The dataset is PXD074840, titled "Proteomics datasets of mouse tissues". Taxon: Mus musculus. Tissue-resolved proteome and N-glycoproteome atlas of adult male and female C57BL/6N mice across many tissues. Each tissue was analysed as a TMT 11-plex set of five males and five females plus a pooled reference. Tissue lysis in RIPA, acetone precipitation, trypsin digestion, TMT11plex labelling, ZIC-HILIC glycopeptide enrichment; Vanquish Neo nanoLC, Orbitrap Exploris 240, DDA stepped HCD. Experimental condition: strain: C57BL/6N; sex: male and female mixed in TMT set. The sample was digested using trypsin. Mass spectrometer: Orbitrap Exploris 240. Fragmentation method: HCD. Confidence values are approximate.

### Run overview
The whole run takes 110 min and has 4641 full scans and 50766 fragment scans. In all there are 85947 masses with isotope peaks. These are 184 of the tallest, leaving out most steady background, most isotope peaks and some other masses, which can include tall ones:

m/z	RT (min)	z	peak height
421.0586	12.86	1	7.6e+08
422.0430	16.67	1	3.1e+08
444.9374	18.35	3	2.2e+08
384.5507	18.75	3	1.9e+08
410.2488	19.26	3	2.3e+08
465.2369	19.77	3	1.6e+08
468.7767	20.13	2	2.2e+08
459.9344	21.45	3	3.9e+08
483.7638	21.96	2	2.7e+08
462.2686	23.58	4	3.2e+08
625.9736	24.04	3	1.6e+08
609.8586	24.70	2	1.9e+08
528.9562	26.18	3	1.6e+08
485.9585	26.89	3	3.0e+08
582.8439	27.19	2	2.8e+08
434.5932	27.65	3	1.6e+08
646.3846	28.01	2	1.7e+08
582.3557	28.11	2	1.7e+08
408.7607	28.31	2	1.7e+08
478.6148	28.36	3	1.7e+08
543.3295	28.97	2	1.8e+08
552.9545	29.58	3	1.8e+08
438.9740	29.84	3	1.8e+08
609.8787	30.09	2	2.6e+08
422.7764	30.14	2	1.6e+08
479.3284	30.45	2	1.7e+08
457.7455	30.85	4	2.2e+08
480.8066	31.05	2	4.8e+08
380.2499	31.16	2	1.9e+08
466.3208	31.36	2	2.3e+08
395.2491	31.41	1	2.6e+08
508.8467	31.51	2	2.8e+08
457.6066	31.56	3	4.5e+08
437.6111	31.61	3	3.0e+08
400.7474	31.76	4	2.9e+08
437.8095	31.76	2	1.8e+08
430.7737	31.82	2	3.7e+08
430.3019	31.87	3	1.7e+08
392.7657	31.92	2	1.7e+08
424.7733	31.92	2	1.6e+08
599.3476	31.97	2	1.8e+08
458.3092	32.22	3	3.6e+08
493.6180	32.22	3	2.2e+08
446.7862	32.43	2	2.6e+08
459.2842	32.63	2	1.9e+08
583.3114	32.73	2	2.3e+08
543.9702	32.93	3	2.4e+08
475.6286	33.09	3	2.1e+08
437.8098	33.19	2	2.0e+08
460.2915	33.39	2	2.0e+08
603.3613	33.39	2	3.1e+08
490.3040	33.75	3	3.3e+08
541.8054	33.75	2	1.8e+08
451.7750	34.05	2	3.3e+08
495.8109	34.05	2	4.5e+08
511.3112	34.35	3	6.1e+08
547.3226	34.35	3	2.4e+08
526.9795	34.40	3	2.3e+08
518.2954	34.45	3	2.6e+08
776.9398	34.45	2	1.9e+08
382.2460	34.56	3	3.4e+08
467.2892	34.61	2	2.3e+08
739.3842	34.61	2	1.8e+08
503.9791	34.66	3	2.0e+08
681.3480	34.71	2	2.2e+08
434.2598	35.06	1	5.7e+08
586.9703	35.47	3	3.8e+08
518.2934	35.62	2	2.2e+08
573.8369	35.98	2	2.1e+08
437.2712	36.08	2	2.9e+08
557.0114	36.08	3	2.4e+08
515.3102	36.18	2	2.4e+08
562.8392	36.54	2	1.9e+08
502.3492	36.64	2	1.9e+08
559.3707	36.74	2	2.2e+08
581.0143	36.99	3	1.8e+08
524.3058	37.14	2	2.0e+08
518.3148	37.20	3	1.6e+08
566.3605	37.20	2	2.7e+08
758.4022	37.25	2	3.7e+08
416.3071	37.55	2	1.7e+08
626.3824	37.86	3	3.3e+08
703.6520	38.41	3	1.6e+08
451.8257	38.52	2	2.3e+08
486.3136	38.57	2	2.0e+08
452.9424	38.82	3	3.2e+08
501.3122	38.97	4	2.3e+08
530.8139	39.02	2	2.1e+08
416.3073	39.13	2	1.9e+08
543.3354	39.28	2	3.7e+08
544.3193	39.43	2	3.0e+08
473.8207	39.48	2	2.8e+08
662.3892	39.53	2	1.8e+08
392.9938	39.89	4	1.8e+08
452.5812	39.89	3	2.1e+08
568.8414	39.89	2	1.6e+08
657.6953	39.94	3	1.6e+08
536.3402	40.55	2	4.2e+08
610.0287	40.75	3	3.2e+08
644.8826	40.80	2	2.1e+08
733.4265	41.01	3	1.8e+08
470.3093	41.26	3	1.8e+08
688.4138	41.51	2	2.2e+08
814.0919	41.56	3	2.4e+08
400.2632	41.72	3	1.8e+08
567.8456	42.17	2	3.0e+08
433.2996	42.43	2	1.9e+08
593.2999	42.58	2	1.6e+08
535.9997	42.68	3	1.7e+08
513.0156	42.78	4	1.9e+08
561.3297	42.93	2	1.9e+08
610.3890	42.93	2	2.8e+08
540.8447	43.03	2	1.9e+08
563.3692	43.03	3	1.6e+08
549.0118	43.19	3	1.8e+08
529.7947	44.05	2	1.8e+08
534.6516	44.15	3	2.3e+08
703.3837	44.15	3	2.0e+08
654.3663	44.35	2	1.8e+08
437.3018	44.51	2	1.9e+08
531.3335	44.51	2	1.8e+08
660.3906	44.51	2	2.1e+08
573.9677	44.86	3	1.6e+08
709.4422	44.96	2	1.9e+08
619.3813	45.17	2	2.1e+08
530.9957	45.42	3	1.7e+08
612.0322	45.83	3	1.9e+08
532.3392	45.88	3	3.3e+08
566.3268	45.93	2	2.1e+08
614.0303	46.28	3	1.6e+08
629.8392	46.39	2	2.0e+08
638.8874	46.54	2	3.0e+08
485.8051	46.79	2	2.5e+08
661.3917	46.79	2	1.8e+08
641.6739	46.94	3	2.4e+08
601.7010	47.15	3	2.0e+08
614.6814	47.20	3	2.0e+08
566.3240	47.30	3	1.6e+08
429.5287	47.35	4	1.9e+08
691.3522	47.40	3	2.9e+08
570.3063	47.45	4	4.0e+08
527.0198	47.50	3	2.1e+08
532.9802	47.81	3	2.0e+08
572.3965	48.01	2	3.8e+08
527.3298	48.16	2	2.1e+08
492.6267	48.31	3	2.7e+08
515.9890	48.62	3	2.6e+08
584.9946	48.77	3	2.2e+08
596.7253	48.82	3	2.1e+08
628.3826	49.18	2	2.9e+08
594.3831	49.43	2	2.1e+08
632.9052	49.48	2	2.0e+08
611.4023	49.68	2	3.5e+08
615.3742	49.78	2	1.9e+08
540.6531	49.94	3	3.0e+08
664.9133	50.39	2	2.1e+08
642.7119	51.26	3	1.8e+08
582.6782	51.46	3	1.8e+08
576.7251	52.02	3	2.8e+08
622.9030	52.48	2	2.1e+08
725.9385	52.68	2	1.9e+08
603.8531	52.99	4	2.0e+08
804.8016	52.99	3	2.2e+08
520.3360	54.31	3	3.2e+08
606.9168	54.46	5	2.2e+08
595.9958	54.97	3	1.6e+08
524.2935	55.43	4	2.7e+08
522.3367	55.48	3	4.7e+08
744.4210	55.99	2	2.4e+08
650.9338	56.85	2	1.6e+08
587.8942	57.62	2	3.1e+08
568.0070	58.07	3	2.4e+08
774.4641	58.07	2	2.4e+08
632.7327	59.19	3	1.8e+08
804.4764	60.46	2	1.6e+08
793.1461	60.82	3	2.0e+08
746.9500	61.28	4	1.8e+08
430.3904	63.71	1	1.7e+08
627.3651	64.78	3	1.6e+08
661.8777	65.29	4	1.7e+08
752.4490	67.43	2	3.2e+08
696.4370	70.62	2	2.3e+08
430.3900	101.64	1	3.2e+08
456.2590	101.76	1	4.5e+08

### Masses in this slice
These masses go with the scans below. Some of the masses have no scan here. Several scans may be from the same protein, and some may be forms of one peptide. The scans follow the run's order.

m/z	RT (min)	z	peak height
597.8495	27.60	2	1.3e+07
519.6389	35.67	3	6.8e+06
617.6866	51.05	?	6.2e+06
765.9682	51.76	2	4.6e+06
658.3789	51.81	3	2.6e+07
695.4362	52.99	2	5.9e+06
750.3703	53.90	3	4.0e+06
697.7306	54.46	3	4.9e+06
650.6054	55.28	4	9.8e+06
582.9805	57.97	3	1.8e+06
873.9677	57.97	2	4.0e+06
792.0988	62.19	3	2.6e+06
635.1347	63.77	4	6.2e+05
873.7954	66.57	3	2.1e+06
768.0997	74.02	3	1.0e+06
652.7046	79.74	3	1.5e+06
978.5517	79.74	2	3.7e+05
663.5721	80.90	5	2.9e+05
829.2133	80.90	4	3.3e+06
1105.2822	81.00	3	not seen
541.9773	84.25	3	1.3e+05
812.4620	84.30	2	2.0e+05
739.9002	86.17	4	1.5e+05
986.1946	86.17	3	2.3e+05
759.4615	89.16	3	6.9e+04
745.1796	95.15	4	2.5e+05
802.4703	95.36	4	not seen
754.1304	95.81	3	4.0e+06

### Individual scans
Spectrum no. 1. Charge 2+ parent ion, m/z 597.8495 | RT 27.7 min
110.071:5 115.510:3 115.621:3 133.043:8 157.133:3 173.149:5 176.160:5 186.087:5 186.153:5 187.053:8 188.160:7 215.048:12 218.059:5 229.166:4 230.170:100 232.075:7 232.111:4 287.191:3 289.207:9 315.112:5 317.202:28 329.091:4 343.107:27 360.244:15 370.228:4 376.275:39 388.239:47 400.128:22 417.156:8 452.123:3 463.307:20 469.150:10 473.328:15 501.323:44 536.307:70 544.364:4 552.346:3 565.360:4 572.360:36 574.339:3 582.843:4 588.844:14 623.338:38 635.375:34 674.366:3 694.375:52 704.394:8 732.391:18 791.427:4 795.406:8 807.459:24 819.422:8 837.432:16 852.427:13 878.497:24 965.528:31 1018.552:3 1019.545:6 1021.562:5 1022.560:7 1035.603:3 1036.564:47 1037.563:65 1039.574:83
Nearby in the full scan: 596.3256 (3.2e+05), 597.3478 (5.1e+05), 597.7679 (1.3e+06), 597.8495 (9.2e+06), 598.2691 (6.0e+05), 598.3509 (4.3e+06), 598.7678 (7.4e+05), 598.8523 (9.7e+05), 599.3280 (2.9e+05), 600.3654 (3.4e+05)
ID: (+229.16)-SALAC(+57.02)SK(+229.16) (prob. 0.99)
From: Aminopeptidase N (Anpep, P97449)
Matched peaks: 133.043 is imm(C(cam)) | 230.170 is intact tag | 289.207 is a1 | 317.202 is b1 | 360.244 is a2 | 370.228 is b2-H2O | 376.275 is y1 | 388.239 is b2 | 463.307 is y2 | 473.328 is a3 | 501.323 is b3 | 544.364 is a4 | 572.360 is b4 | 588.844 is precursor-H2O^2+ | 623.338 is y3 | 694.375 is y4 | 704.394 is a5 | 732.391 is b5 | 791.427 is a6 | 807.459 is y5 | 819.422 is b6 | 878.497 is y6

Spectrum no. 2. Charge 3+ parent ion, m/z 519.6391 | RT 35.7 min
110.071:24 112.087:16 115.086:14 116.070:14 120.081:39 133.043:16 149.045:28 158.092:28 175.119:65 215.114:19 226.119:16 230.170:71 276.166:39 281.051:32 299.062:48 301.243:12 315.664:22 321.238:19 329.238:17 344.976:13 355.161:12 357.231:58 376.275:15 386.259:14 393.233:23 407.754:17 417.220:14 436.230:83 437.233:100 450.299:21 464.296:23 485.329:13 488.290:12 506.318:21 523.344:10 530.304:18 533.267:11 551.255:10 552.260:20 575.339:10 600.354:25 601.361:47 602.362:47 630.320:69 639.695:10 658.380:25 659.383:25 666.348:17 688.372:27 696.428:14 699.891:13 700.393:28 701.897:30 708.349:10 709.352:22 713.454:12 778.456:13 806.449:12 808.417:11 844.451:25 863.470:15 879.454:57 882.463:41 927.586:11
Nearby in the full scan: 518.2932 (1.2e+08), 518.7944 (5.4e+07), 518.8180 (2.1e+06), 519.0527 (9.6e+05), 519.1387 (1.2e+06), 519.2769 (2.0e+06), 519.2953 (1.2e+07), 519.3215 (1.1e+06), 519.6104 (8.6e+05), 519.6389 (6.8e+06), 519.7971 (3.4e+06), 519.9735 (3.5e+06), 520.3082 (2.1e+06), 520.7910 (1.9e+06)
ID: (+229.16)-RLVDTLPQETR (prob. 0.98)
From: Uteroglobin (Scgb1a1, Q06318)
Matched peaks: 112.087 is imm(R-NH3) | 158.092 is y1-NH3 | 175.119 is y1 | 230.170 is intact tag | 276.166 is y2 | 315.664 is y5^2+ | 355.161 is int. PQE | 357.231 is b4^2+ | 407.754 is b5^2+ | 464.296 is b6^2+ | 533.267 is y4 | 630.320 is y5 | 696.428 is b4-NH3 | 713.454 is b4 | 844.451 is y7 | 927.586 is b6

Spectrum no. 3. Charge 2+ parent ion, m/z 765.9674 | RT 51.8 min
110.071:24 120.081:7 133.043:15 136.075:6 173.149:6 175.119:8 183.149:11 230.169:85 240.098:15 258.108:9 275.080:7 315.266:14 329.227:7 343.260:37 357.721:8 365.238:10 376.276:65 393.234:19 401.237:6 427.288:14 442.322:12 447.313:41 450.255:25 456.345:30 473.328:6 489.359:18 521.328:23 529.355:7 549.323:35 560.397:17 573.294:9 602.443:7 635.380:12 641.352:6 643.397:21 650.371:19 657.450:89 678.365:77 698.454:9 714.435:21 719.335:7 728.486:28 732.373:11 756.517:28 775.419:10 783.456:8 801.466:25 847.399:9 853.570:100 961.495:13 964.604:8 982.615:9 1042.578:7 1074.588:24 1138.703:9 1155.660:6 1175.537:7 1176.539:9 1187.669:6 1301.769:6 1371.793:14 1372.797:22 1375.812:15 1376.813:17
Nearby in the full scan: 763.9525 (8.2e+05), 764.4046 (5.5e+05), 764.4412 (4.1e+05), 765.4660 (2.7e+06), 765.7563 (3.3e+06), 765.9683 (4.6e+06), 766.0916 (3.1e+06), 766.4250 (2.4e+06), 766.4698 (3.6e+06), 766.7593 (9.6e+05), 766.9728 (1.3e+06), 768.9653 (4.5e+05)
ID: (+229.16)-YGVEPPGLIK(+229.16) (prob. 0.99)
From: Growth arrest-specific protein 2 (Gas2, P11862)
Matched peaks: 136.075 is imm(Y) | 230.169 is intact tag | 365.238 is a1 | 376.276 is y1 | 393.234 is b1 | 427.288 is y6^2+ | 450.255 is b2 | 489.359 is y2 | 521.328 is a3 | 549.323 is b3 | 602.443 is y3 | 650.371 is a4 | 678.365 is b4 | 756.517 is y5 | 775.419 is b5 | 853.570 is y6 | 964.604 is y7-H2O | 982.615 is y7 | 1042.578 is b8 | 1138.703 is y9 | 1155.660 is b9

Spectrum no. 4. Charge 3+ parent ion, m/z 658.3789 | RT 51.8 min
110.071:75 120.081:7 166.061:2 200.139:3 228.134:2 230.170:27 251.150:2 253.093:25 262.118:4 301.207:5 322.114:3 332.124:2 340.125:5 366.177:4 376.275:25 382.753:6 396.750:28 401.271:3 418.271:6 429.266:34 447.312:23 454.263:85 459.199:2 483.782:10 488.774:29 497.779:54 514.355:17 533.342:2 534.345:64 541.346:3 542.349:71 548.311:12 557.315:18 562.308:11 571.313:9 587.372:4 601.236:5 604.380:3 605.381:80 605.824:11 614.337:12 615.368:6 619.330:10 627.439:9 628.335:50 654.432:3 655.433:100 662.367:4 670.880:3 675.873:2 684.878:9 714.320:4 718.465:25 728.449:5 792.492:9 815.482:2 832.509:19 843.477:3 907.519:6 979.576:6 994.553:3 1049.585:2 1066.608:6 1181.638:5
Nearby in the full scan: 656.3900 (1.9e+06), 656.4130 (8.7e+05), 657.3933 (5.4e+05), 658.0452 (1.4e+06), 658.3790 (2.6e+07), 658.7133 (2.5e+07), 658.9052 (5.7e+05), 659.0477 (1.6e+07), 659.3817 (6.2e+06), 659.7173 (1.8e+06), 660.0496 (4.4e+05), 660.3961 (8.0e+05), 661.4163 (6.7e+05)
ID: (+229.16)-AQIIHDSFNLASAK(+229.16) (prob. 0.99)
From: Aminopeptidase N (Anpep, P97449)
Matched peaks: 110.071 is imm(H) | 120.081 is imm(F) | 200.139 is int. NL-CO | 228.134 is int. NL | 230.170 is intact tag | 251.150 is int. IH | 253.093 is int. HD | 262.118 is int. FN | 301.207 is b1 | 322.114 is int. HDS-H2O | 340.125 is int. HDS | 366.177 is int. IHD | 376.275 is y1 | 396.750 is b5^2+ | 401.271 is a2 | 429.266 is b2 | 447.312 is y2 | 454.263 is b6^2+ | 488.774 is b7-H2O^2+ | 497.779 is b7^2+ | 514.355 is a3 | 534.345 is y3 | 542.349 is b3 | 562.308 is b8-H2O^2+ | 571.313 is b8^2+ | 587.372 is y4-H2O | 605.381 is y4 | 619.330 is b9-H2O^2+ | 627.439 is a4 | 628.335 is b9^2+ | 655.433 is b4 | 675.873 is b10-H2O^2+ | 684.878 is b10^2+ | 718.465 is y5 | 792.492 is b5 | 815.482 is y6-NH3 | 832.509 is y6 | 907.519 is b6 | 979.576 is y7 | 994.553 is b7 | 1049.585 is y8-NH3 | 1066.608 is y8 | 1181.638 is y9

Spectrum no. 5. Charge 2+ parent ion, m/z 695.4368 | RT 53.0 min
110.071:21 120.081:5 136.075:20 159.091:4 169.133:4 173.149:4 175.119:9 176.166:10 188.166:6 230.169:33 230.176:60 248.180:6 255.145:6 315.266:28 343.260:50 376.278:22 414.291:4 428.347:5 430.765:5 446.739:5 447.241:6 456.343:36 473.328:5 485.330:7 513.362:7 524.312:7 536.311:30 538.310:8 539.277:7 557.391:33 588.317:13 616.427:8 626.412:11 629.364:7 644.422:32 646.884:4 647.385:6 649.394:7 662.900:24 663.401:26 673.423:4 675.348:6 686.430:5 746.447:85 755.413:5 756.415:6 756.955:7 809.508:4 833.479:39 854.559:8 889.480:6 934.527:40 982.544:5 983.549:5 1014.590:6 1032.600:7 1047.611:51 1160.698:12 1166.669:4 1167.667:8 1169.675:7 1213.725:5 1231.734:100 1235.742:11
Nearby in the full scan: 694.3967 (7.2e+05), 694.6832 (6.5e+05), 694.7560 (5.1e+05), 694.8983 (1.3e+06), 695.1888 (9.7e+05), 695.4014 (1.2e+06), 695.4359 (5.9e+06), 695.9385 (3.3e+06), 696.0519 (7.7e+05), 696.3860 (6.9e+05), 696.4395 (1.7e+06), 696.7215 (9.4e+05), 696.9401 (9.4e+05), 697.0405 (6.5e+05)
ID: (+229.16)-ILTSPLC(+57.02)K(+229.16) (prob. 0.90)
From: Uteroglobin (Scgb1a1, Q06318)
Matched peaks: 230.169 is intact tag | 343.260 is b1 | 376.278 is y1 | 428.347 is a2 | 456.343 is b2 | 524.312 is y7^2+ | 536.311 is y2 | 557.391 is b3 | 616.427 is a4 | 626.412 is b4-H2O | 644.422 is b4 | 649.394 is y3 | 686.430 is precursor-H2O^2+ | 746.447 is y4 | 833.479 is y5 | 854.559 is b6 | 934.527 is y6 | 1014.590 is b7 | 1047.611 is y7

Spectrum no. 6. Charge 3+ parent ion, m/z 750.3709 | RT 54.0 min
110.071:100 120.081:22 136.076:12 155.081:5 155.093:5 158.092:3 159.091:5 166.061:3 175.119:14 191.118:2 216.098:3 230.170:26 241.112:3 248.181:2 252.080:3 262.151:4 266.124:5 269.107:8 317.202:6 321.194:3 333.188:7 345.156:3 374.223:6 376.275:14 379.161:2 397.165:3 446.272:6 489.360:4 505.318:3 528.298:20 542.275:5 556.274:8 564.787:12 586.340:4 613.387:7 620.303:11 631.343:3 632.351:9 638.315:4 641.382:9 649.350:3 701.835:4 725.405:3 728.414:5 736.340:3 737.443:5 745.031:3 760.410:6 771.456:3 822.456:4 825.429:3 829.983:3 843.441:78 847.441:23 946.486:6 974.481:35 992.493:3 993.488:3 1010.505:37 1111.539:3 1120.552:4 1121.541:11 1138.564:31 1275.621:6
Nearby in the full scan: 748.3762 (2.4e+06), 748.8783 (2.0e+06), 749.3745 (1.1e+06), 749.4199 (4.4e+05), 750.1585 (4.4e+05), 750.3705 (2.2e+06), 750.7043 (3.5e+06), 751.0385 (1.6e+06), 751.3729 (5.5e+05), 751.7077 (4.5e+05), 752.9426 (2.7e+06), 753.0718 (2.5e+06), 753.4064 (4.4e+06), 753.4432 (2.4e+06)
ID: (+229.16)-SGPGLSDMHQYSQWLASR (prob. 0.99)
From: Growth arrest-specific protein 2 (Gas2, P11862)
Matched peaks: 110.071 is imm(H) | 136.076 is imm(Y) | 155.081 is int. GP | 158.092 is y1-NH3 | 159.091 is imm(W) | 175.119 is y1 | 216.098 is int. SQ | 230.170 is intact tag | 241.112 is int. MH-CO | 262.151 is y2 | 266.124 is int. HQ | 269.107 is int. MH | 317.202 is b1 | 333.188 is y3 | 374.223 is b2 | 379.161 is int. QYS | 397.165 is int. MHQ | 446.272 is y4 | 528.298 is b4 | 556.274 is b9^2+ | 613.387 is a5 | 620.303 is b10^2+ | 632.351 is y5 | 638.315 is y10^2+ | 641.382 is b5 | 701.835 is b11^2+ | 728.414 is b6 | 736.340 is b12-H2O^2+ | 760.410 is y6 | 825.429 is b7-H2O | 843.441 is b7 | 847.441 is y7 | 946.486 is a8 | 974.481 is b8 | 992.493 is y8-H2O | 993.488 is y8-NH3 | 1010.505 is y8 | 1111.539 is b9 | 1120.552 is y9-H2O | 1121.541 is y9-NH3 | 1138.564 is y9 | 1275.621 is y10

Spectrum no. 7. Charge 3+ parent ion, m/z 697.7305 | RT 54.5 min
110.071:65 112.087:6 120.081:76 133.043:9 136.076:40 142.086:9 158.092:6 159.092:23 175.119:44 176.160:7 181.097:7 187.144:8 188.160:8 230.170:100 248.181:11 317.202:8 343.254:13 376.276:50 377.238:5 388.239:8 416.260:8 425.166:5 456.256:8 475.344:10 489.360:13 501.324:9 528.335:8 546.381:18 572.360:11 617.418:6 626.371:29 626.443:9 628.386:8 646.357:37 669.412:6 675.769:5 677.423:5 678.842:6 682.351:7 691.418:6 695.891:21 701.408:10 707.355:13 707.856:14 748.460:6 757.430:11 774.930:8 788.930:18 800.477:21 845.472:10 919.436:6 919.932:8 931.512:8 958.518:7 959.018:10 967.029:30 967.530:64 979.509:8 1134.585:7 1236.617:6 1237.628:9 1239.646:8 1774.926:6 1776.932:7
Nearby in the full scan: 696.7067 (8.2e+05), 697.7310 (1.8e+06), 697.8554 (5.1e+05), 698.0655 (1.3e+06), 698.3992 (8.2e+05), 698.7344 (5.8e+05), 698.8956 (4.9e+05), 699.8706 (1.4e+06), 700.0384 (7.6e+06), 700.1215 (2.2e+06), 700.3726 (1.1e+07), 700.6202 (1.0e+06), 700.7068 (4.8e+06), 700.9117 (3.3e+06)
Relative to scan 1, the neutral mass is about 896.49 Da heavier. Recurring here: that scan's b1, b2, b3 and b4.
ID: (+229.16)-SALAC(+57.02)SK(+229.16)DVWILNR (prob. 0.99)
From: Aminopeptidase N (Anpep, P97449)
Matched peaks: 112.087 is imm(R-NH3) | 133.043 is imm(C(cam)) | 158.092 is y1-NH3 | 159.092 is imm(W) | 175.119 is y1 | 230.170 is intact tag | 317.202 is b1 | 388.239 is b2 | 501.324 is b3 | 572.360 is b4 | 646.357 is b8^2+ | 695.891 is b9^2+ | 701.408 is y5 | 788.930 is b10^2+ | 800.477 is y6 | 845.472 is b11^2+

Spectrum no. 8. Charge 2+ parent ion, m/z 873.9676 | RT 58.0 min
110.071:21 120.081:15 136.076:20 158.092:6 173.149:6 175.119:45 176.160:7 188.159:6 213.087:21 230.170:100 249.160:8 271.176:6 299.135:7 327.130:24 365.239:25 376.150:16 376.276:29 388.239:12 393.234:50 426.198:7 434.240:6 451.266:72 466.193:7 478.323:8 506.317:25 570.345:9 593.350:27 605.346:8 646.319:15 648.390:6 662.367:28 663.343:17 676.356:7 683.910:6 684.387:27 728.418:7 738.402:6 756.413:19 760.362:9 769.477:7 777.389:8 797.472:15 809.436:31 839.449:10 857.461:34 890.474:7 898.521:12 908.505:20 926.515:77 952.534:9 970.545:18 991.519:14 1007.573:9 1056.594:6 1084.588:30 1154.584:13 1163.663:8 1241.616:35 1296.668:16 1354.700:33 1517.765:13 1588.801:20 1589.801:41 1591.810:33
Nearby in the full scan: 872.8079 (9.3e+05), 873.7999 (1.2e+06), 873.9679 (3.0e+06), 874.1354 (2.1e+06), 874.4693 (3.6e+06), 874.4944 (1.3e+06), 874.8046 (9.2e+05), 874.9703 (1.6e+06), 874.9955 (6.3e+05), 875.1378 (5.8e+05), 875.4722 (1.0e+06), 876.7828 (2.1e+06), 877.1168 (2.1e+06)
ID: (+229.16)-YLSYTLNPDYIR (prob. 0.99)
From: Aminopeptidase N (Anpep, P97449)
Matched peaks: 136.076 is imm(Y) | 158.092 is y1-NH3 | 175.119 is y1 | 213.087 is int. PD | 230.170 is intact tag | 271.176 is y2-NH3 | 327.130 is int. NPD | 365.239 is a1 | 376.150 is int. PDY | 393.234 is b1 | 434.240 is y3-NH3 | 451.266 is y3 | 478.323 is a2 | 506.317 is b2 | 593.350 is b3 | 646.319 is y5-NH3 | 663.343 is y5 | 728.418 is a4 | 738.402 is b4-H2O | 756.413 is b4 | 760.362 is y6-NH3 | 777.389 is y6 | 839.449 is b5-H2O | 857.461 is b5 | 890.474 is y7 | 952.534 is b6-H2O | 970.545 is b6 | 991.519 is y8 | 1056.594 is a7 | 1084.588 is b7 | 1154.584 is y9 | 1241.616 is y10 | 1296.668 is b9 | 1354.700 is y11

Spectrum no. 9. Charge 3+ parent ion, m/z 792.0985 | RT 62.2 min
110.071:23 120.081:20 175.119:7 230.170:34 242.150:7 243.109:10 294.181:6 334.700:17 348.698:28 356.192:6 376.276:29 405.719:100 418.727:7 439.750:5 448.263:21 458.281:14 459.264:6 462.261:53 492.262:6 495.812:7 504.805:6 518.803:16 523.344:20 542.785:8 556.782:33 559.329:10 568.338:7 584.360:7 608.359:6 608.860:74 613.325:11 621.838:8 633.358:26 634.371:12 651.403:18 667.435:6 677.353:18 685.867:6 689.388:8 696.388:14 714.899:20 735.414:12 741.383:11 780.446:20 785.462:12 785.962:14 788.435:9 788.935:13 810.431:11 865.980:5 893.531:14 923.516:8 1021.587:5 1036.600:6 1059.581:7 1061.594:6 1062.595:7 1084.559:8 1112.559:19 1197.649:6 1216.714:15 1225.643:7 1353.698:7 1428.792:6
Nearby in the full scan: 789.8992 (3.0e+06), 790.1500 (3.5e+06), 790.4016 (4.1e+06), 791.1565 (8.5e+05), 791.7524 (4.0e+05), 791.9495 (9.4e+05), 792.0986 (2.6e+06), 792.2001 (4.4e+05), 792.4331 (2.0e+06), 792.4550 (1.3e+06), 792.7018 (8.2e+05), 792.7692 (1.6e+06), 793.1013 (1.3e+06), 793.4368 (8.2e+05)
ID: (+229.16)-RFSSEFELQQLEQFK(+229.16) (prob. 0.99)
From: Aminopeptidase N (Anpep, P97449)
Matched peaks: 120.081 is imm(F) | 230.170 is intact tag | 376.276 is y1 | 418.727 is b5^2+ | 492.262 is b6^2+ | 523.344 is y2 | 556.782 is b7^2+ | 613.325 is b8^2+ | 634.371 is y3-NH3 | 651.403 is y3 | 677.353 is b9^2+ | 689.388 is b4-H2O | 696.388 is y9^2+ | 741.383 is b10^2+ | 780.446 is y4 | 893.531 is y5 | 1021.587 is y6 | 1084.559 is a7 | 1112.559 is b7 | 1197.649 is a8 | 1225.643 is b8 | 1353.698 is b9

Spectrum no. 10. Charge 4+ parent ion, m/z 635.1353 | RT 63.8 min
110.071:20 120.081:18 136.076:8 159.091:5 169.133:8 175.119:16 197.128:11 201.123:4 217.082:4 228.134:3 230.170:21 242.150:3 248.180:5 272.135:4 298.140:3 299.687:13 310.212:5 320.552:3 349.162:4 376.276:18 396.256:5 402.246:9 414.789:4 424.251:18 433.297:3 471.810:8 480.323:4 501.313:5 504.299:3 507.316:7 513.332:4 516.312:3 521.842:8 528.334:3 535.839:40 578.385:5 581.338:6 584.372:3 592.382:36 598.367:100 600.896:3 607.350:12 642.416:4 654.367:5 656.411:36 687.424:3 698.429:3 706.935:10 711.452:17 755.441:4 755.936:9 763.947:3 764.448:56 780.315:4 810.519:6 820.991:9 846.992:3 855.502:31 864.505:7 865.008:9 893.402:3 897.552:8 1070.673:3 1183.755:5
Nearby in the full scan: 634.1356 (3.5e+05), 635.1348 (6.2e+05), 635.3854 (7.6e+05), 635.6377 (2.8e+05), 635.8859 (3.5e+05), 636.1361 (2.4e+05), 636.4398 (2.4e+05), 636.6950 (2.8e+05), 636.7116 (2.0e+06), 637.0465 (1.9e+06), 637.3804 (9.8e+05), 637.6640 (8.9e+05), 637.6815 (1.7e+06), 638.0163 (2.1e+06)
ID: (+229.16)-K(+229.16)LQNQLQTDLSVIPVINR (prob. 0.99)
From: Aminopeptidase N (Anpep, P97449)
Matched peaks: 169.133 is int. PV-CO | 175.119 is y1 | 197.128 is int. PV | 201.123 is int. LS | 217.082 is int. TD | 228.134 is int. IN | 230.170 is intact tag | 242.150 is int. LQ | 272.135 is y2-NH3 | 299.687 is y5^2+ | 310.212 is int. VIP | 402.246 is y3 | 414.789 is b3^2+ | 471.810 is b4^2+ | 501.313 is y4 | 535.839 is b5^2+ | 581.338 is y5-NH3 | 592.382 is b6^2+ | 598.367 is y5 | 656.411 is b7^2+ | 706.935 is b8^2+ | 711.452 is y6 | 755.441 is b9-H2O^2+ | 755.936 is b9-NH3^2+ | 764.448 is b9^2+ | 810.519 is y7 | 820.991 is b10^2+ | 855.502 is b11-H2O^2+ | 864.505 is b11^2+ | 865.008 is b11^2+ isotope | 897.552 is y8 | 1070.673 is b5 | 1183.755 is b6

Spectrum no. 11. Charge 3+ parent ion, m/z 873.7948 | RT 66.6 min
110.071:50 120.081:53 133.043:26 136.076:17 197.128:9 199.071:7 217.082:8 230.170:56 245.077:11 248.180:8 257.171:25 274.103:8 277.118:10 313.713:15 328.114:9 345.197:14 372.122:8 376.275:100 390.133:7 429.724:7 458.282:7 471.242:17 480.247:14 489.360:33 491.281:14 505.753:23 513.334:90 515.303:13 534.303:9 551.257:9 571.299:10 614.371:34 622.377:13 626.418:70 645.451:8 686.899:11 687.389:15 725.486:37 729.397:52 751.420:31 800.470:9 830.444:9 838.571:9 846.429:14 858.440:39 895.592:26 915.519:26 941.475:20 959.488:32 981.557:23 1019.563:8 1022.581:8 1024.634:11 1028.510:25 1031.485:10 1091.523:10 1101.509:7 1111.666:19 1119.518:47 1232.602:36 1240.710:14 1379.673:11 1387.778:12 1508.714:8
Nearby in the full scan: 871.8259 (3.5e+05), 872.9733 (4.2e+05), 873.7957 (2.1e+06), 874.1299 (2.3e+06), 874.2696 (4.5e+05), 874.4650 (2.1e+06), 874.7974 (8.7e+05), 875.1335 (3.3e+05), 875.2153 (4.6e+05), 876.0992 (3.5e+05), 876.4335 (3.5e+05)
ID: (+229.16)-DLGVDETC(+57.02)LFESEGLVLHK(+229.16) (prob. 0.99)
From: Growth arrest-specific protein 2 (Gas2, P11862)
Matched peaks: 110.071 is imm(H) | 120.081 is imm(F) | 133.043 is imm(C(cam)) | 199.071 is int. ES-H2O | 217.082 is int. ES | 230.170 is intact tag | 245.077 is int. DE | 257.171 is y2^2+ | 274.103 is int. SEG | 277.118 is int. FE | 313.713 is y3^2+ | 345.197 is b1 | 376.275 is y1 | 458.282 is b2 | 513.334 is y2 | 515.303 is b3 | 614.371 is b4 | 626.418 is y3 | 725.486 is y4 | 729.397 is b5 | 830.444 is a6 | 838.571 is y5 | 858.440 is b6 | 895.592 is y6 | 941.475 is b7-H2O | 959.488 is b7 | 1024.634 is y7 | 1091.523 is a8 | 1101.509 is b8-H2O | 1111.666 is y8 | 1119.518 is b8 | 1232.602 is b9 | 1240.710 is y9 | 1379.673 is b10 | 1387.778 is y10 | 1508.714 is b11

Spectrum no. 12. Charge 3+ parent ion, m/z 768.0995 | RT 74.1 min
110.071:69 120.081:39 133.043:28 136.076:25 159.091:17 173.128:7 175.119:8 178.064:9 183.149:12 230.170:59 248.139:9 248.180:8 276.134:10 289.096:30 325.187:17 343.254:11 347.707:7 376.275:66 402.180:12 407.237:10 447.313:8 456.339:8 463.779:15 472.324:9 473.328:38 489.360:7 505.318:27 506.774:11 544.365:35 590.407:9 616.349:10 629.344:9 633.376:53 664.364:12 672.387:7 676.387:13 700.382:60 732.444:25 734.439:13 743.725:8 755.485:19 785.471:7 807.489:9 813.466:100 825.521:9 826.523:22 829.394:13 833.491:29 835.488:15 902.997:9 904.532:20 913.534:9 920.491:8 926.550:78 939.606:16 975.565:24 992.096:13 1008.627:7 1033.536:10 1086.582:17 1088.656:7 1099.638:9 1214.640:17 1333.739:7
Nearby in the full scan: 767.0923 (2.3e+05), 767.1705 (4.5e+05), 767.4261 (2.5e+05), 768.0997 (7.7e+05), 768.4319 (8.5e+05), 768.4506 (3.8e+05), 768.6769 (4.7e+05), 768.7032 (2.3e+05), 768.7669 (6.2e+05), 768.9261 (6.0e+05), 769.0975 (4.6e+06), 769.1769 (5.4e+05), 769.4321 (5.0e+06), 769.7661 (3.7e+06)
ID: (+229.16)-LDNGALLC(+57.02)QLAATVQEK(+229.16) (prob. 0.99)
From: Growth arrest-specific protein 2 (Gas2, P11862)
Matched peaks: 133.043 is imm(C(cam)) | 230.170 is intact tag | 289.096 is int. C(+57.02)Q | 343.254 is b1 | 376.275 is y1 | 402.180 is int. LC(+57.02)Q | 505.318 is y2 | 616.349 is y3-NH3 | 629.344 is b4 | 633.376 is y3 | 672.387 is a5 | 700.382 is b5 | 732.444 is y4 | 785.471 is a6 | 813.466 is b6 | 833.491 is y5 | 904.532 is y6 | 926.550 is b7 | 975.565 is y7 | 1086.582 is b8 | 1088.656 is y8 | 1214.640 is b9
Likely also present: (+229.16)-LILADALC(+57.02)YAHTFNPK(+229.16) [z=3] - 456.339 is b2 | 473.328 is y2 | 734.439 is y4 | 755.485 is b5 | 826.523 is b6 | 835.488 is y5 | 939.606 is b7 | 1099.638 is b8 | 1333.739 is b10

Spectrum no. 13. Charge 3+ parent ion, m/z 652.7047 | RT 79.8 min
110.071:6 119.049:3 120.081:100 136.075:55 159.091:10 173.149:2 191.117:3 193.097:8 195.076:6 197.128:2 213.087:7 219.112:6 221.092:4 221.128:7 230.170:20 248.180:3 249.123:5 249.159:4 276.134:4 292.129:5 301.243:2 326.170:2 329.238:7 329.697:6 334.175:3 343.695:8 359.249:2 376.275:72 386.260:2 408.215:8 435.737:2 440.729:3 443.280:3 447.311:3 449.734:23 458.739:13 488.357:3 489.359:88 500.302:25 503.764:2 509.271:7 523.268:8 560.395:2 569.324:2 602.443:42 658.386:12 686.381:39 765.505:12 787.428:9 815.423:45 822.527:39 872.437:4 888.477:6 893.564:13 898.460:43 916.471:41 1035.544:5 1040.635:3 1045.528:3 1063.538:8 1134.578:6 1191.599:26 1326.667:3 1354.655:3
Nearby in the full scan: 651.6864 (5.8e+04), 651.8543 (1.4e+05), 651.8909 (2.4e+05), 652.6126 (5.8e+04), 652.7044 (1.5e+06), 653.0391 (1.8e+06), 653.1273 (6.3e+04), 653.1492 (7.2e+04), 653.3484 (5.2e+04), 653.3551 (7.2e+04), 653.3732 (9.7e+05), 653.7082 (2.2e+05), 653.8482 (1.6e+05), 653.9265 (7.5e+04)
ID: (+229.16)-VGGGWETFAGYLLK(+229.16) (prob. 0.99)
From: Growth arrest-specific protein 2 (Gas2, P11862)
Matched peaks: 120.081 is imm(F) | 136.075 is imm(Y) | 159.091 is imm(W) | 191.117 is int. FA-CO | 193.097 is int. GY-CO | 219.112 is int. FA | 221.092 is int. GY | 221.128 is int. TF-CO | 230.170 is intact tag | 249.123 is int. TF | 276.134 is int. FAG | 292.129 is int. AGY | 301.243 is a1 | 329.238 is b1 | 334.175 is int. GYL | 359.249 is y1-NH3 | 376.275 is y1 | 386.260 is b2 | 443.280 is b3 | 489.359 is y2 | 500.302 is b4 | 602.443 is y3 | 658.386 is a5 | 686.381 is b5 | 765.505 is y4 | 787.428 is a6 | 815.423 is b6 | 822.527 is y5 | 888.477 is a7 | 893.564 is y6 | 898.460 is b7-H2O | 916.471 is b7 | 1035.544 is a8 | 1040.635 is y7 | 1045.528 is b8-H2O | 1063.538 is b8 | 1134.578 is b9 | 1191.599 is b10 | 1326.667 is a11 | 1354.655 is b11

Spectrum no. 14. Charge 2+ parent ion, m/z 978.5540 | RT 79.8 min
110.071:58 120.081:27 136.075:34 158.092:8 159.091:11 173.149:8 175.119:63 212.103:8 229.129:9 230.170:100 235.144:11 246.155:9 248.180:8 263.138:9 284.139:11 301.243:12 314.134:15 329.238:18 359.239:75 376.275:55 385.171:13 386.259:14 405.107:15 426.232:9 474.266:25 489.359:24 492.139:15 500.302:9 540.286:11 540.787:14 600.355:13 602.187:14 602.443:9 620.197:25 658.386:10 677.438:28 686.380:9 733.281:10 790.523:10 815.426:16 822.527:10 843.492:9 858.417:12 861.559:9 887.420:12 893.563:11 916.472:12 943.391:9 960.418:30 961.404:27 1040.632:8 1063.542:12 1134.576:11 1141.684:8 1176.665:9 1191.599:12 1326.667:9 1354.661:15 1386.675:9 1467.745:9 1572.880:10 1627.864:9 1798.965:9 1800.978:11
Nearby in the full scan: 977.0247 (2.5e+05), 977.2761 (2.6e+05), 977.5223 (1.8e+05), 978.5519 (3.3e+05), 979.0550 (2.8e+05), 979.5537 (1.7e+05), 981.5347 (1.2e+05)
Same neutral mass as scan 13, in a different charge state and at about the same time. The peaks in common include that scan's b10, b11, y1, y2, y3, y5, y6 and y7.
ID: (+229.16)-VGGGWETFAGYLLK(+229.16) (prob. 0.99)
From: Growth arrest-specific protein 2 (Gas2, P11862)
Matched peaks: 120.081 is imm(F) | 136.075 is imm(Y) | 159.091 is imm(W) | 230.170 is intact tag | 301.243 is a1 | 329.238 is b1 | 376.275 is y1 | 386.259 is b2 | 489.359 is y2 | 500.302 is b4 | 602.443 is y3 | 658.386 is a5 | 686.380 is b5 | 815.426 is b6 | 822.527 is y5 | 893.563 is y6 | 916.472 is b7 | 1040.632 is y7 | 1063.542 is b8 | 1134.576 is b9 | 1141.684 is y8 | 1191.599 is b10 | 1326.667 is a11 | 1354.661 is b11 | 1467.745 is b12 | 1627.864 is y13

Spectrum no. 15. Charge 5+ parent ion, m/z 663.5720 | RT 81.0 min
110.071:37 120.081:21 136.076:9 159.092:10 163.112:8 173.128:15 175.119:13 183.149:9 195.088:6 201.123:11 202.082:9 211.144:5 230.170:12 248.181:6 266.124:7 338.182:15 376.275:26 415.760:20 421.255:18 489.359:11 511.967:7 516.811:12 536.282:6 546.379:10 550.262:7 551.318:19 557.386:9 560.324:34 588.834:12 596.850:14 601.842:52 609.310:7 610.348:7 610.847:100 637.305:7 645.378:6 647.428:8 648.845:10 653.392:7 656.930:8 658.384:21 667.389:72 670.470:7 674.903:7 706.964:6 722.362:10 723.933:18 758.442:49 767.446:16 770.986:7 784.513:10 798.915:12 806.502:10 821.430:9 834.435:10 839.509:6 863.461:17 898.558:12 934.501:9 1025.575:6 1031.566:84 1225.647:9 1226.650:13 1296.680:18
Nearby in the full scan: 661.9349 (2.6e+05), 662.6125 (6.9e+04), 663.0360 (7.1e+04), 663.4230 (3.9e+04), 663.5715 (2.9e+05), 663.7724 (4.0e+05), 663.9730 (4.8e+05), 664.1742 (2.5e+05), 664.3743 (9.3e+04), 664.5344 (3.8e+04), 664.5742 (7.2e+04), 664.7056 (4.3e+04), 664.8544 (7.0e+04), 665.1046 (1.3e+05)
ID: (+229.16)-K(+229.16)QDTTSTIISIASNVAGHPLVWDFVR (prob. 0.99)
From: Aminopeptidase N (Anpep, P97449)
Matched peaks: 110.071 is imm(H) | 120.081 is imm(F) | 159.092 is imm(W) | 173.128 is int. IS-CO | 175.119 is y1 | 183.149 is int. PL-CO | 195.088 is int. GH | 201.123 is int. IS | 202.082 is int. SN | 211.144 is int. PL | 230.170 is intact tag | 266.124 is int. AGH | 415.760 is b3^2+ | 421.255 is y3 | 516.811 is b5^2+ | 536.282 is y4 | 551.318 is b6-H2O^2+ | 560.324 is b6^2+ | 601.842 is b7-H2O^2+ | 610.847 is b7^2+ | 648.845 is y11^2+ | 658.384 is b8-H2O^2+ | 667.389 is b8^2+ | 722.362 is y5 | 723.933 is b9^2+ | 758.442 is b10-H2O^2+ | 767.446 is b10^2+ | 798.915 is y14^2+ | 821.430 is y6 | 834.435 is y15^2+ | 1031.566 is y8 | 1225.647 is y10 | 1226.650 is y10 isotope | 1296.680 is y11

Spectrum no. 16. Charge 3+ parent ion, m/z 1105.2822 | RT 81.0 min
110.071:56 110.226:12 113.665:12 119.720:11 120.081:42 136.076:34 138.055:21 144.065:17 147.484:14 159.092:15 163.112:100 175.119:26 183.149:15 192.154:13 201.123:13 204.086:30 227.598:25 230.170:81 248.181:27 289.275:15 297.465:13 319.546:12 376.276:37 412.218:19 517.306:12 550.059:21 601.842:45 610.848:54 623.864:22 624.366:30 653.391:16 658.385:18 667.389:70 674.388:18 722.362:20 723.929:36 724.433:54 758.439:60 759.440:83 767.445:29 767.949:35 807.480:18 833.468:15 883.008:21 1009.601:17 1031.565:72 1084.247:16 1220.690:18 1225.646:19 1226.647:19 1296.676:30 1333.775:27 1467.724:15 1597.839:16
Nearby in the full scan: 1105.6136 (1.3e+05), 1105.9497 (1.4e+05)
Same neutral mass as scan 15, at another charge and at about the same time. Recurring here: scan 15's b8^2+, b9^2+, b10^2+, y1, y5, y8, y10 and y11.
ID: (+229.16)-K(+229.16)QDTTSTIISIASNVAGHPLVWDFVR (prob. 0.90)
From: Aminopeptidase N (Anpep, P97449)
Matched peaks: 110.071 is imm(H) | 120.081 is imm(F) | 159.092 is imm(W) | 175.119 is y1 | 201.123 is int. IS | 230.170 is intact tag | 601.842 is b7-H2O^2+ | 610.848 is b7^2+ | 658.385 is b8-H2O^2+ | 667.389 is b8^2+ | 722.362 is y5 | 723.929 is b9^2+ | 724.433 is b9^2+ isotope | 758.439 is b10-H2O^2+ | 767.445 is b10^2+ | 767.949 is b10^2+ isotope | 1031.565 is y8 | 1220.690 is b7 | 1225.646 is y10 | 1226.647 is y10 isotope | 1296.676 is y11 | 1333.775 is b8

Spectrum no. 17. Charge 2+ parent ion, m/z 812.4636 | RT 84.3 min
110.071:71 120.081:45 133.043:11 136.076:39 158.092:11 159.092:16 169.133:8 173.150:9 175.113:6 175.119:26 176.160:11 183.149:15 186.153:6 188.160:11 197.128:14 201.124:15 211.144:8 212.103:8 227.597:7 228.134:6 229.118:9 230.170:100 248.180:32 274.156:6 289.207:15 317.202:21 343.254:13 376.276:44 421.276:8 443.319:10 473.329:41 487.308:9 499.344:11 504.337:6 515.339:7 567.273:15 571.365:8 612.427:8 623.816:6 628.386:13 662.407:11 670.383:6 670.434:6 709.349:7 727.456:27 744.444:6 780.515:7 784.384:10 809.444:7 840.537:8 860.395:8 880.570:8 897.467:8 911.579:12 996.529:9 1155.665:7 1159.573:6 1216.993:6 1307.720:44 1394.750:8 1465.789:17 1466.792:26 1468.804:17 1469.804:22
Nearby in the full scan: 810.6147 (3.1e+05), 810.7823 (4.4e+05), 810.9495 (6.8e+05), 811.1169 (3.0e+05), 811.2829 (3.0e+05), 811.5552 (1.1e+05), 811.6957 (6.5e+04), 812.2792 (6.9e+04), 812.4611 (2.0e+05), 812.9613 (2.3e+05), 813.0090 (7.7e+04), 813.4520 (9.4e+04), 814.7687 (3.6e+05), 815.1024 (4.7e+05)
ID: (+229.16)-SPTLVIAYLMMR (prob. 0.99)
From: Dual specificity protein phosphatase 3 (Dusp3, Q9D7X3)
Matched peaks: 136.076 is imm(Y) | 158.092 is y1-NH3 | 175.119 is y1 | 230.170 is intact tag | 289.207 is a1 | 317.202 is b1 | 487.308 is a3 | 628.386 is b4 | 727.456 is b5 | 784.384 is y6 | 840.537 is b6 | 897.467 is y7 | 911.579 is b7 | 996.529 is y8 | 1307.720 is y11

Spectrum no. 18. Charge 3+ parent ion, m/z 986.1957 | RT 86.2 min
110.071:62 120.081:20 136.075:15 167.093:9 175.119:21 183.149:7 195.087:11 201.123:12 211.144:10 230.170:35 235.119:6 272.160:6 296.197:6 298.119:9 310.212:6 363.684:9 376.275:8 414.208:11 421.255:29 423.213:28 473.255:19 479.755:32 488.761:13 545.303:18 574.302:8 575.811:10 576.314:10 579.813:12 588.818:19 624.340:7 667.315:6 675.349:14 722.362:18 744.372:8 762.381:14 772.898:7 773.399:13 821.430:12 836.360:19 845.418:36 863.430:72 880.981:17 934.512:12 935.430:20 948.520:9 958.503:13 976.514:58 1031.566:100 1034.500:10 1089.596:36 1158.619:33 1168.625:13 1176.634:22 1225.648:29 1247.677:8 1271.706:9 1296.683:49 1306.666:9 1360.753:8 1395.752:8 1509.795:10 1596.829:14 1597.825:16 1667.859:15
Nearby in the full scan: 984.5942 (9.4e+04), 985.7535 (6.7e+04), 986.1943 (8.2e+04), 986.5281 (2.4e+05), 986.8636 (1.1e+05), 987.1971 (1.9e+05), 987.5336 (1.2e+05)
Compared with scan 15, this peptide measures about 357.26 Da lighter. Shared peaks include that scan's y1, y3, y5, y6, y8, y10 and y11.
ID: (+229.16)-QDTTSTIISIASNVAGHPLVWDFVR (prob. 0.99)
From: Aminopeptidase N (Anpep, P97449)
Matched peaks: 110.071 is imm(H) | 120.081 is imm(F) | 167.093 is int. GH-CO | 175.119 is y1 | 183.149 is int. PL-CO | 195.087 is int. GH | 201.123 is int. IS | 211.144 is int. PL | 230.170 is intact tag | 235.119 is int. HP | 272.160 is int. SIA | 310.212 is int. PLV | 421.255 is y3 | 473.255 is b2 | 574.302 is b3 | 575.811 is y9-H2O^2+ | 576.314 is y9-H2O^2+ isotope | 675.349 is b4 | 722.362 is y5 | 744.372 is b5-H2O | 762.381 is b5 | 821.430 is y6 | 845.418 is b6-H2O | 863.430 is b6 | 934.512 is y7 | 948.520 is a7 | 958.503 is b7-H2O | 976.514 is b7 | 1031.566 is y8 | 1089.596 is b8 | 1158.619 is b9-H2O | 1168.625 is y9 | 1176.634 is b9 | 1225.648 is y10 | 1271.706 is b10-H2O | 1296.683 is y11 | 1360.753 is b11 | 1395.752 is y12 | 1509.795 is y13 | 1596.829 is y14 | 1597.825 is y14 isotope | 1667.859 is y15

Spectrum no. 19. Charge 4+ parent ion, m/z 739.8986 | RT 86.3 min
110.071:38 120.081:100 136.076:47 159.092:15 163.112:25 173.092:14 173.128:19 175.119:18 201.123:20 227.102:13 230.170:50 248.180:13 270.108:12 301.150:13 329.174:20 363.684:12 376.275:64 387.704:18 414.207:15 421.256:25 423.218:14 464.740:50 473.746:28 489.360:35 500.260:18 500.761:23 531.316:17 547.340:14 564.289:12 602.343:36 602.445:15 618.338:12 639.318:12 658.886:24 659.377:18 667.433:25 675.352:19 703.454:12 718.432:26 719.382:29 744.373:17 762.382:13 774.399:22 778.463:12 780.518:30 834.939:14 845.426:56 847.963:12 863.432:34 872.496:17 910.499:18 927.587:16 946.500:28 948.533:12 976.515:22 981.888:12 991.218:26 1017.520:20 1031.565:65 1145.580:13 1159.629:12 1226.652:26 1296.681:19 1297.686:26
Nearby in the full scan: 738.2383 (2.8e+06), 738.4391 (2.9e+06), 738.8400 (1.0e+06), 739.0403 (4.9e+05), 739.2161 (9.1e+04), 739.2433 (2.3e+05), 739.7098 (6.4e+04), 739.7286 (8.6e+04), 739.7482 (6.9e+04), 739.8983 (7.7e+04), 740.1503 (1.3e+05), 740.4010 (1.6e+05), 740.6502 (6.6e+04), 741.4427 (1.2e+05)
Same neutral mass as scan 18, in a different charge state and at about the same time. The peaks in common include scan 18's b4, b5, b6, b7, y1, y3, y8 and y11.
ID: (+229.16)-QDTTSTIISIASNVAGHPLVWDFVR (prob. 0.90)
From: Aminopeptidase N (Anpep, P97449)
Matched peaks: 110.071 is imm(H) | 120.081 is imm(F) | 159.092 is imm(W) | 175.119 is y1 | 230.170 is intact tag | 301.150 is int. SNV | 421.256 is y3 | 675.352 is b4 | 744.373 is b5-H2O | 762.382 is b5 | 845.426 is b6-H2O | 863.432 is b6 | 976.515 is b7 | 1031.565 is y8 | 1296.681 is y11 | 1297.686 is y11 isotope

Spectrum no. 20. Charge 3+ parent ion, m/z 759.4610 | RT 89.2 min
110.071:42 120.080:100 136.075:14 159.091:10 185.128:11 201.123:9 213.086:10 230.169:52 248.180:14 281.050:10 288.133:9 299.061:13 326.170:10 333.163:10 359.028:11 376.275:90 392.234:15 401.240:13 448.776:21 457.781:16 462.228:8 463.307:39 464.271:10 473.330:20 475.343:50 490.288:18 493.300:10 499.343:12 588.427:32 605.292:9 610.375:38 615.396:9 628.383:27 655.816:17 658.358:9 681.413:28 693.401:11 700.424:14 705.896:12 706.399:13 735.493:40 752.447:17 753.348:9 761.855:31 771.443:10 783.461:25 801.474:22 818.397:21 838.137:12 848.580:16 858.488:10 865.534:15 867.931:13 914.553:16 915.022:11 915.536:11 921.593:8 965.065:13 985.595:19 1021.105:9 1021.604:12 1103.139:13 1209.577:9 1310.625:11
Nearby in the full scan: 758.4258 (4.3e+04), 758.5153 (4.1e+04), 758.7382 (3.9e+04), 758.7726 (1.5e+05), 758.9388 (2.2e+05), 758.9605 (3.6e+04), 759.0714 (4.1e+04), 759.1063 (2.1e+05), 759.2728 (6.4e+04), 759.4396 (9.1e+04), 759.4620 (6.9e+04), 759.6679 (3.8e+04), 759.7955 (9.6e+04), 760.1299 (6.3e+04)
ID: (+229.16)-M(+15.99)IPITLALDNTLFLVK(+229.16) (prob. 0.99)
From: Aminopeptidase N (Anpep, P97449)
Matched peaks: 120.080 is imm(F) | 230.169 is intact tag | 376.275 is y1 | 475.343 is y2 | 490.288 is b2 | 588.427 is y3 | 700.424 is b4 | 735.493 is y4 | 783.461 is b5-H2O | 801.474 is b5 | 848.580 is y5 | 914.553 is b6 | 921.593 is b7-CH4SO | 985.595 is b7

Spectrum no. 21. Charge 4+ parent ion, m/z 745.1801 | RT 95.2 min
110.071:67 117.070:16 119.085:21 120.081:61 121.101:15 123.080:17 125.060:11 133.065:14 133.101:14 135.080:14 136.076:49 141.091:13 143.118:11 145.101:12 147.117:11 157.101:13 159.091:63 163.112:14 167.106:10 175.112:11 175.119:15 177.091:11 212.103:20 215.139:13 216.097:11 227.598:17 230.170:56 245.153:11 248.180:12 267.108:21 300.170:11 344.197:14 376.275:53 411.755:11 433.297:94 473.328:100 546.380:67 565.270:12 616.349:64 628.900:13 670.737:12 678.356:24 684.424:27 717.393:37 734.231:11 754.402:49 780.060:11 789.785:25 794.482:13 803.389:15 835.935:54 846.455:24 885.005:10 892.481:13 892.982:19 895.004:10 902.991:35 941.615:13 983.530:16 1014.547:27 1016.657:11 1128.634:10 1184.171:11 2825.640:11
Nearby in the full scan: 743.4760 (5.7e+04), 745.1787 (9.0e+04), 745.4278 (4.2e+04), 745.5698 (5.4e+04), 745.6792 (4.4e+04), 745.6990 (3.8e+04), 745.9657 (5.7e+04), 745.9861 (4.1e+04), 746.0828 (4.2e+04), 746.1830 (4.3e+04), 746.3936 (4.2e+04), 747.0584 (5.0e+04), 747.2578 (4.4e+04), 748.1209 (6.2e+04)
ID: HEANLLPMK(+229.16)EDLALWLTNLLGK(+229.16) (prob. 0.90)
From: Growth arrest-specific protein 2 (Gas2, P11862)
Matched peaks: 110.071 is imm(H) | 159.091 is imm(W) | 230.170 is intact tag | 267.108 is b2 | 376.275 is y1 | 433.297 is y2 | 546.380 is y3 | 565.270 is b5 | 678.356 is b6 | 846.455 is b13^2+ | 902.991 is b14^2+

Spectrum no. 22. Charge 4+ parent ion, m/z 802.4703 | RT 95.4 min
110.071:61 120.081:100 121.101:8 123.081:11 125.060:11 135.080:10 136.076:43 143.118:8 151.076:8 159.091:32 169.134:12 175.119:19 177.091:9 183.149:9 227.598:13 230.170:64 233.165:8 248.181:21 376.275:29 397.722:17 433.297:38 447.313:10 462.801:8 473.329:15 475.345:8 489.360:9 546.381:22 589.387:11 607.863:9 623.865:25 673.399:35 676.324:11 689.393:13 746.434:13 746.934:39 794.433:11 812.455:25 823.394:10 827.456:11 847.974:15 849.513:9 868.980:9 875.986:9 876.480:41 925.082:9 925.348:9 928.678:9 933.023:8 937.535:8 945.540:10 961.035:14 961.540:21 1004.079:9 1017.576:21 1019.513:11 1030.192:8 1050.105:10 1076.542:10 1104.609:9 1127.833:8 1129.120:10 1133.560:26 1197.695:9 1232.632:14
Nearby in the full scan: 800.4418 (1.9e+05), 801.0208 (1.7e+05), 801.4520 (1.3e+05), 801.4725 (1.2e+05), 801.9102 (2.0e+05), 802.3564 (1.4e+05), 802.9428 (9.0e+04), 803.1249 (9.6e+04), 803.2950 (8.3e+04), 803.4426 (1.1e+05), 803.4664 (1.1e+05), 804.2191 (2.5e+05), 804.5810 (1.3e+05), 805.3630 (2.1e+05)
Against scan 21, this peptide measures about 229.16 Da heavier. The peaks in common include that scan's y1, y2 and y3. Moved by the same mass, divided by the ion's charge: scan 21's b5 to 794.433, b13^2+ to 961.035, b14^2+ to 1017.576.
ID: (+229.16)-HEANLLPMK(+229.16)EDLALWLTNLLGK(+229.16) (prob. 0.90)
From: Growth arrest-specific protein 2 (Gas2, P11862)
Matched peaks: 110.071 is imm(H) | 159.091 is imm(W) | 230.170 is intact tag | 376.275 is y1 | 397.722 is b5^2+ | 433.297 is y2 | 546.381 is y3 | 746.934 is b9^2+ | 794.433 is b5 | 868.980 is b11^2+ | 961.035 is b13^2+ | 961.540 is b13^2+ isotope | 1017.576 is b14^2+

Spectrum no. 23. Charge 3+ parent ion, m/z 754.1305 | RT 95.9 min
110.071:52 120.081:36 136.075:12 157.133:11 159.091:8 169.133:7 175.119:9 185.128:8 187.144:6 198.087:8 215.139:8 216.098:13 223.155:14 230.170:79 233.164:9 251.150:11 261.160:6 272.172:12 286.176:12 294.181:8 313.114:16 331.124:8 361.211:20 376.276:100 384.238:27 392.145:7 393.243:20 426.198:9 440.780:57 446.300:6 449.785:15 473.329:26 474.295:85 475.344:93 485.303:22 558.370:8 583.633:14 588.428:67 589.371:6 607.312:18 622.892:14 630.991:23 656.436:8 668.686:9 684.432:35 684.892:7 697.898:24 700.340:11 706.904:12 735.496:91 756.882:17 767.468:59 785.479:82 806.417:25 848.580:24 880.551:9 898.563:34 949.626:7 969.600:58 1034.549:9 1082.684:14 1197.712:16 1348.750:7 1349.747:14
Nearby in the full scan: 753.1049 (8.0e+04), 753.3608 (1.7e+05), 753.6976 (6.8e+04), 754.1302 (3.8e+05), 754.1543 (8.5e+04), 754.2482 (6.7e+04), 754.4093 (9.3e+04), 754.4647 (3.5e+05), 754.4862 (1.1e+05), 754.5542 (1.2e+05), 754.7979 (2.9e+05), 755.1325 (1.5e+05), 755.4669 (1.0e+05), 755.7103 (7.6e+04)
Compared with scan 20, this peptide measures about 15.99 Da lighter. Recurring here: scan 20's y1, y2, y3, y4 and y5. Shifted by that mass: scan 20's b2 to 474.295, b4 to 684.432, b5 to 785.479, b6 to 898.563, b7 to 969.600.
ID: (+229.16)-MIPITLALDNTLFLVK(+229.16) (prob. 0.99)
From: Aminopeptidase N (Anpep, P97449)
Matched peaks: 120.081 is imm(F) | 157.133 is int. LA-CO | 185.128 is int. LA | 187.144 is int. IT-CO | 198.087 is int. NT-H2O | 215.139 is int. IT | 216.098 is int. NT | 230.170 is intact tag | 233.164 is int. LF-CO | 261.160 is int. LF | 286.176 is int. TLA | 313.114 is int. DNT-H2O | 331.124 is int. DNT | 361.211 is b1 | 376.276 is y1 | 446.300 is a2 | 474.295 is b2 | 475.344 is y2 | 588.428 is y3 | 656.436 is a4 | 684.432 is b4 | 735.496 is y4 | 767.468 is b5-H2O | 785.479 is b5 | 848.580 is y5 | 880.551 is b6-H2O | 898.563 is b6 | 949.626 is y6 | 969.600 is b7 | 1082.684 is b8 | 1197.712 is b9

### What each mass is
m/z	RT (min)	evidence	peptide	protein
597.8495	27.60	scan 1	(+229.16)-SALAC(+57.02)SK(+229.16)	Anpep
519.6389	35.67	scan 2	(+229.16)-RLVDTLPQETR	Scgb1a1
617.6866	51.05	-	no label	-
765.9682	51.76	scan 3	(+229.16)-YGVEPPGLIK(+229.16)	Gas2
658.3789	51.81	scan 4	(+229.16)-AQIIHDSFNLASAK(+229.16)	Anpep
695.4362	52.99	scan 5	(+229.16)-ILTSPLC(+57.02)K(+229.16)	Scgb1a1
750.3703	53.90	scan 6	(+229.16)-SGPGLSDMHQYSQWLASR	Gas2
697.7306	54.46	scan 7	(+229.16)-SALAC(+57.02)SK(+229.16)DVWILNR	Anpep
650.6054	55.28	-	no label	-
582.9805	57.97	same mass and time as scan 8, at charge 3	(+229.16)-YLSYTLNPDYIR	Anpep
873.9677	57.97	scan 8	(+229.16)-YLSYTLNPDYIR	Anpep
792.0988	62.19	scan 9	(+229.16)-RFSSEFELQQLEQFK(+229.16)	Anpep
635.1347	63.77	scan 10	(+229.16)-K(+229.16)LQNQLQTDLSVIPVINR	Anpep
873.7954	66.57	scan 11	(+229.16)-DLGVDETC(+57.02)LFESEGLVLHK(+229.16)	Gas2
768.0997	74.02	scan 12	(+229.16)-LDNGALLC(+57.02)QLAATVQEK(+229.16)	Gas2
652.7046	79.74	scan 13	(+229.16)-VGGGWETFAGYLLK(+229.16)	Gas2
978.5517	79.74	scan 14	(+229.16)-VGGGWETFAGYLLK(+229.16)	Gas2
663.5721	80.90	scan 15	(+229.16)-K(+229.16)QDTTSTIISIASNVAGHPLVWDFVR	Anpep
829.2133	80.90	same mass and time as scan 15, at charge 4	(+229.16)-K(+229.16)QDTTSTIISIASNVAGHPLVWDFVR	Anpep
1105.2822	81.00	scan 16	(+229.16)-K(+229.16)QDTTSTIISIASNVAGHPLVWDFVR	Anpep
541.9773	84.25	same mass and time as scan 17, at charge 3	(+229.16)-SPTLVIAYLMMR	Dusp3
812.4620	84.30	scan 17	(+229.16)-SPTLVIAYLMMR	Dusp3
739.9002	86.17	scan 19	(+229.16)-QDTTSTIISIASNVAGHPLVWDFVR	Anpep
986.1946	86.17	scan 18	(+229.16)-QDTTSTIISIASNVAGHPLVWDFVR	Anpep
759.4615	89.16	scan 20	(+229.16)-M(+15.99)IPITLALDNTLFLVK(+229.16)	Anpep
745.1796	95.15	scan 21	HEANLLPMK(+229.16)EDLALWLTNLLGK(+229.16)	Gas2
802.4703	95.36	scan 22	(+229.16)-HEANLLPMK(+229.16)EDLALWLTNLLGK(+229.16)	Gas2
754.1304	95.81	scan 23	(+229.16)-MIPITLALDNTLFLVK(+229.16)	Anpep

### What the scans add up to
- Scans 1, 4, 7, 8, 9, 10, 15, 16, 18, 19, 20 and 23: 9 peptides of Aminopeptidase N (Anpep, P97449). These scans cover residues 640-687, 829-880 and 907-921 of its 966 residues.
- Scans 2 and 5: 2 peptides of Uteroglobin (Scgb1a1, Q06318). These scans cover residues 64-74 and 84-91 of its 96 residues.
- Scans 3, 6, 11, 12, 13, 14, 21 and 22: 6 peptides of Growth arrest-specific protein 2 (Gas2, P11862). These scans cover residues 12-51, 62-78, 123-141, 160-169 and 253-266 of its 314 residues.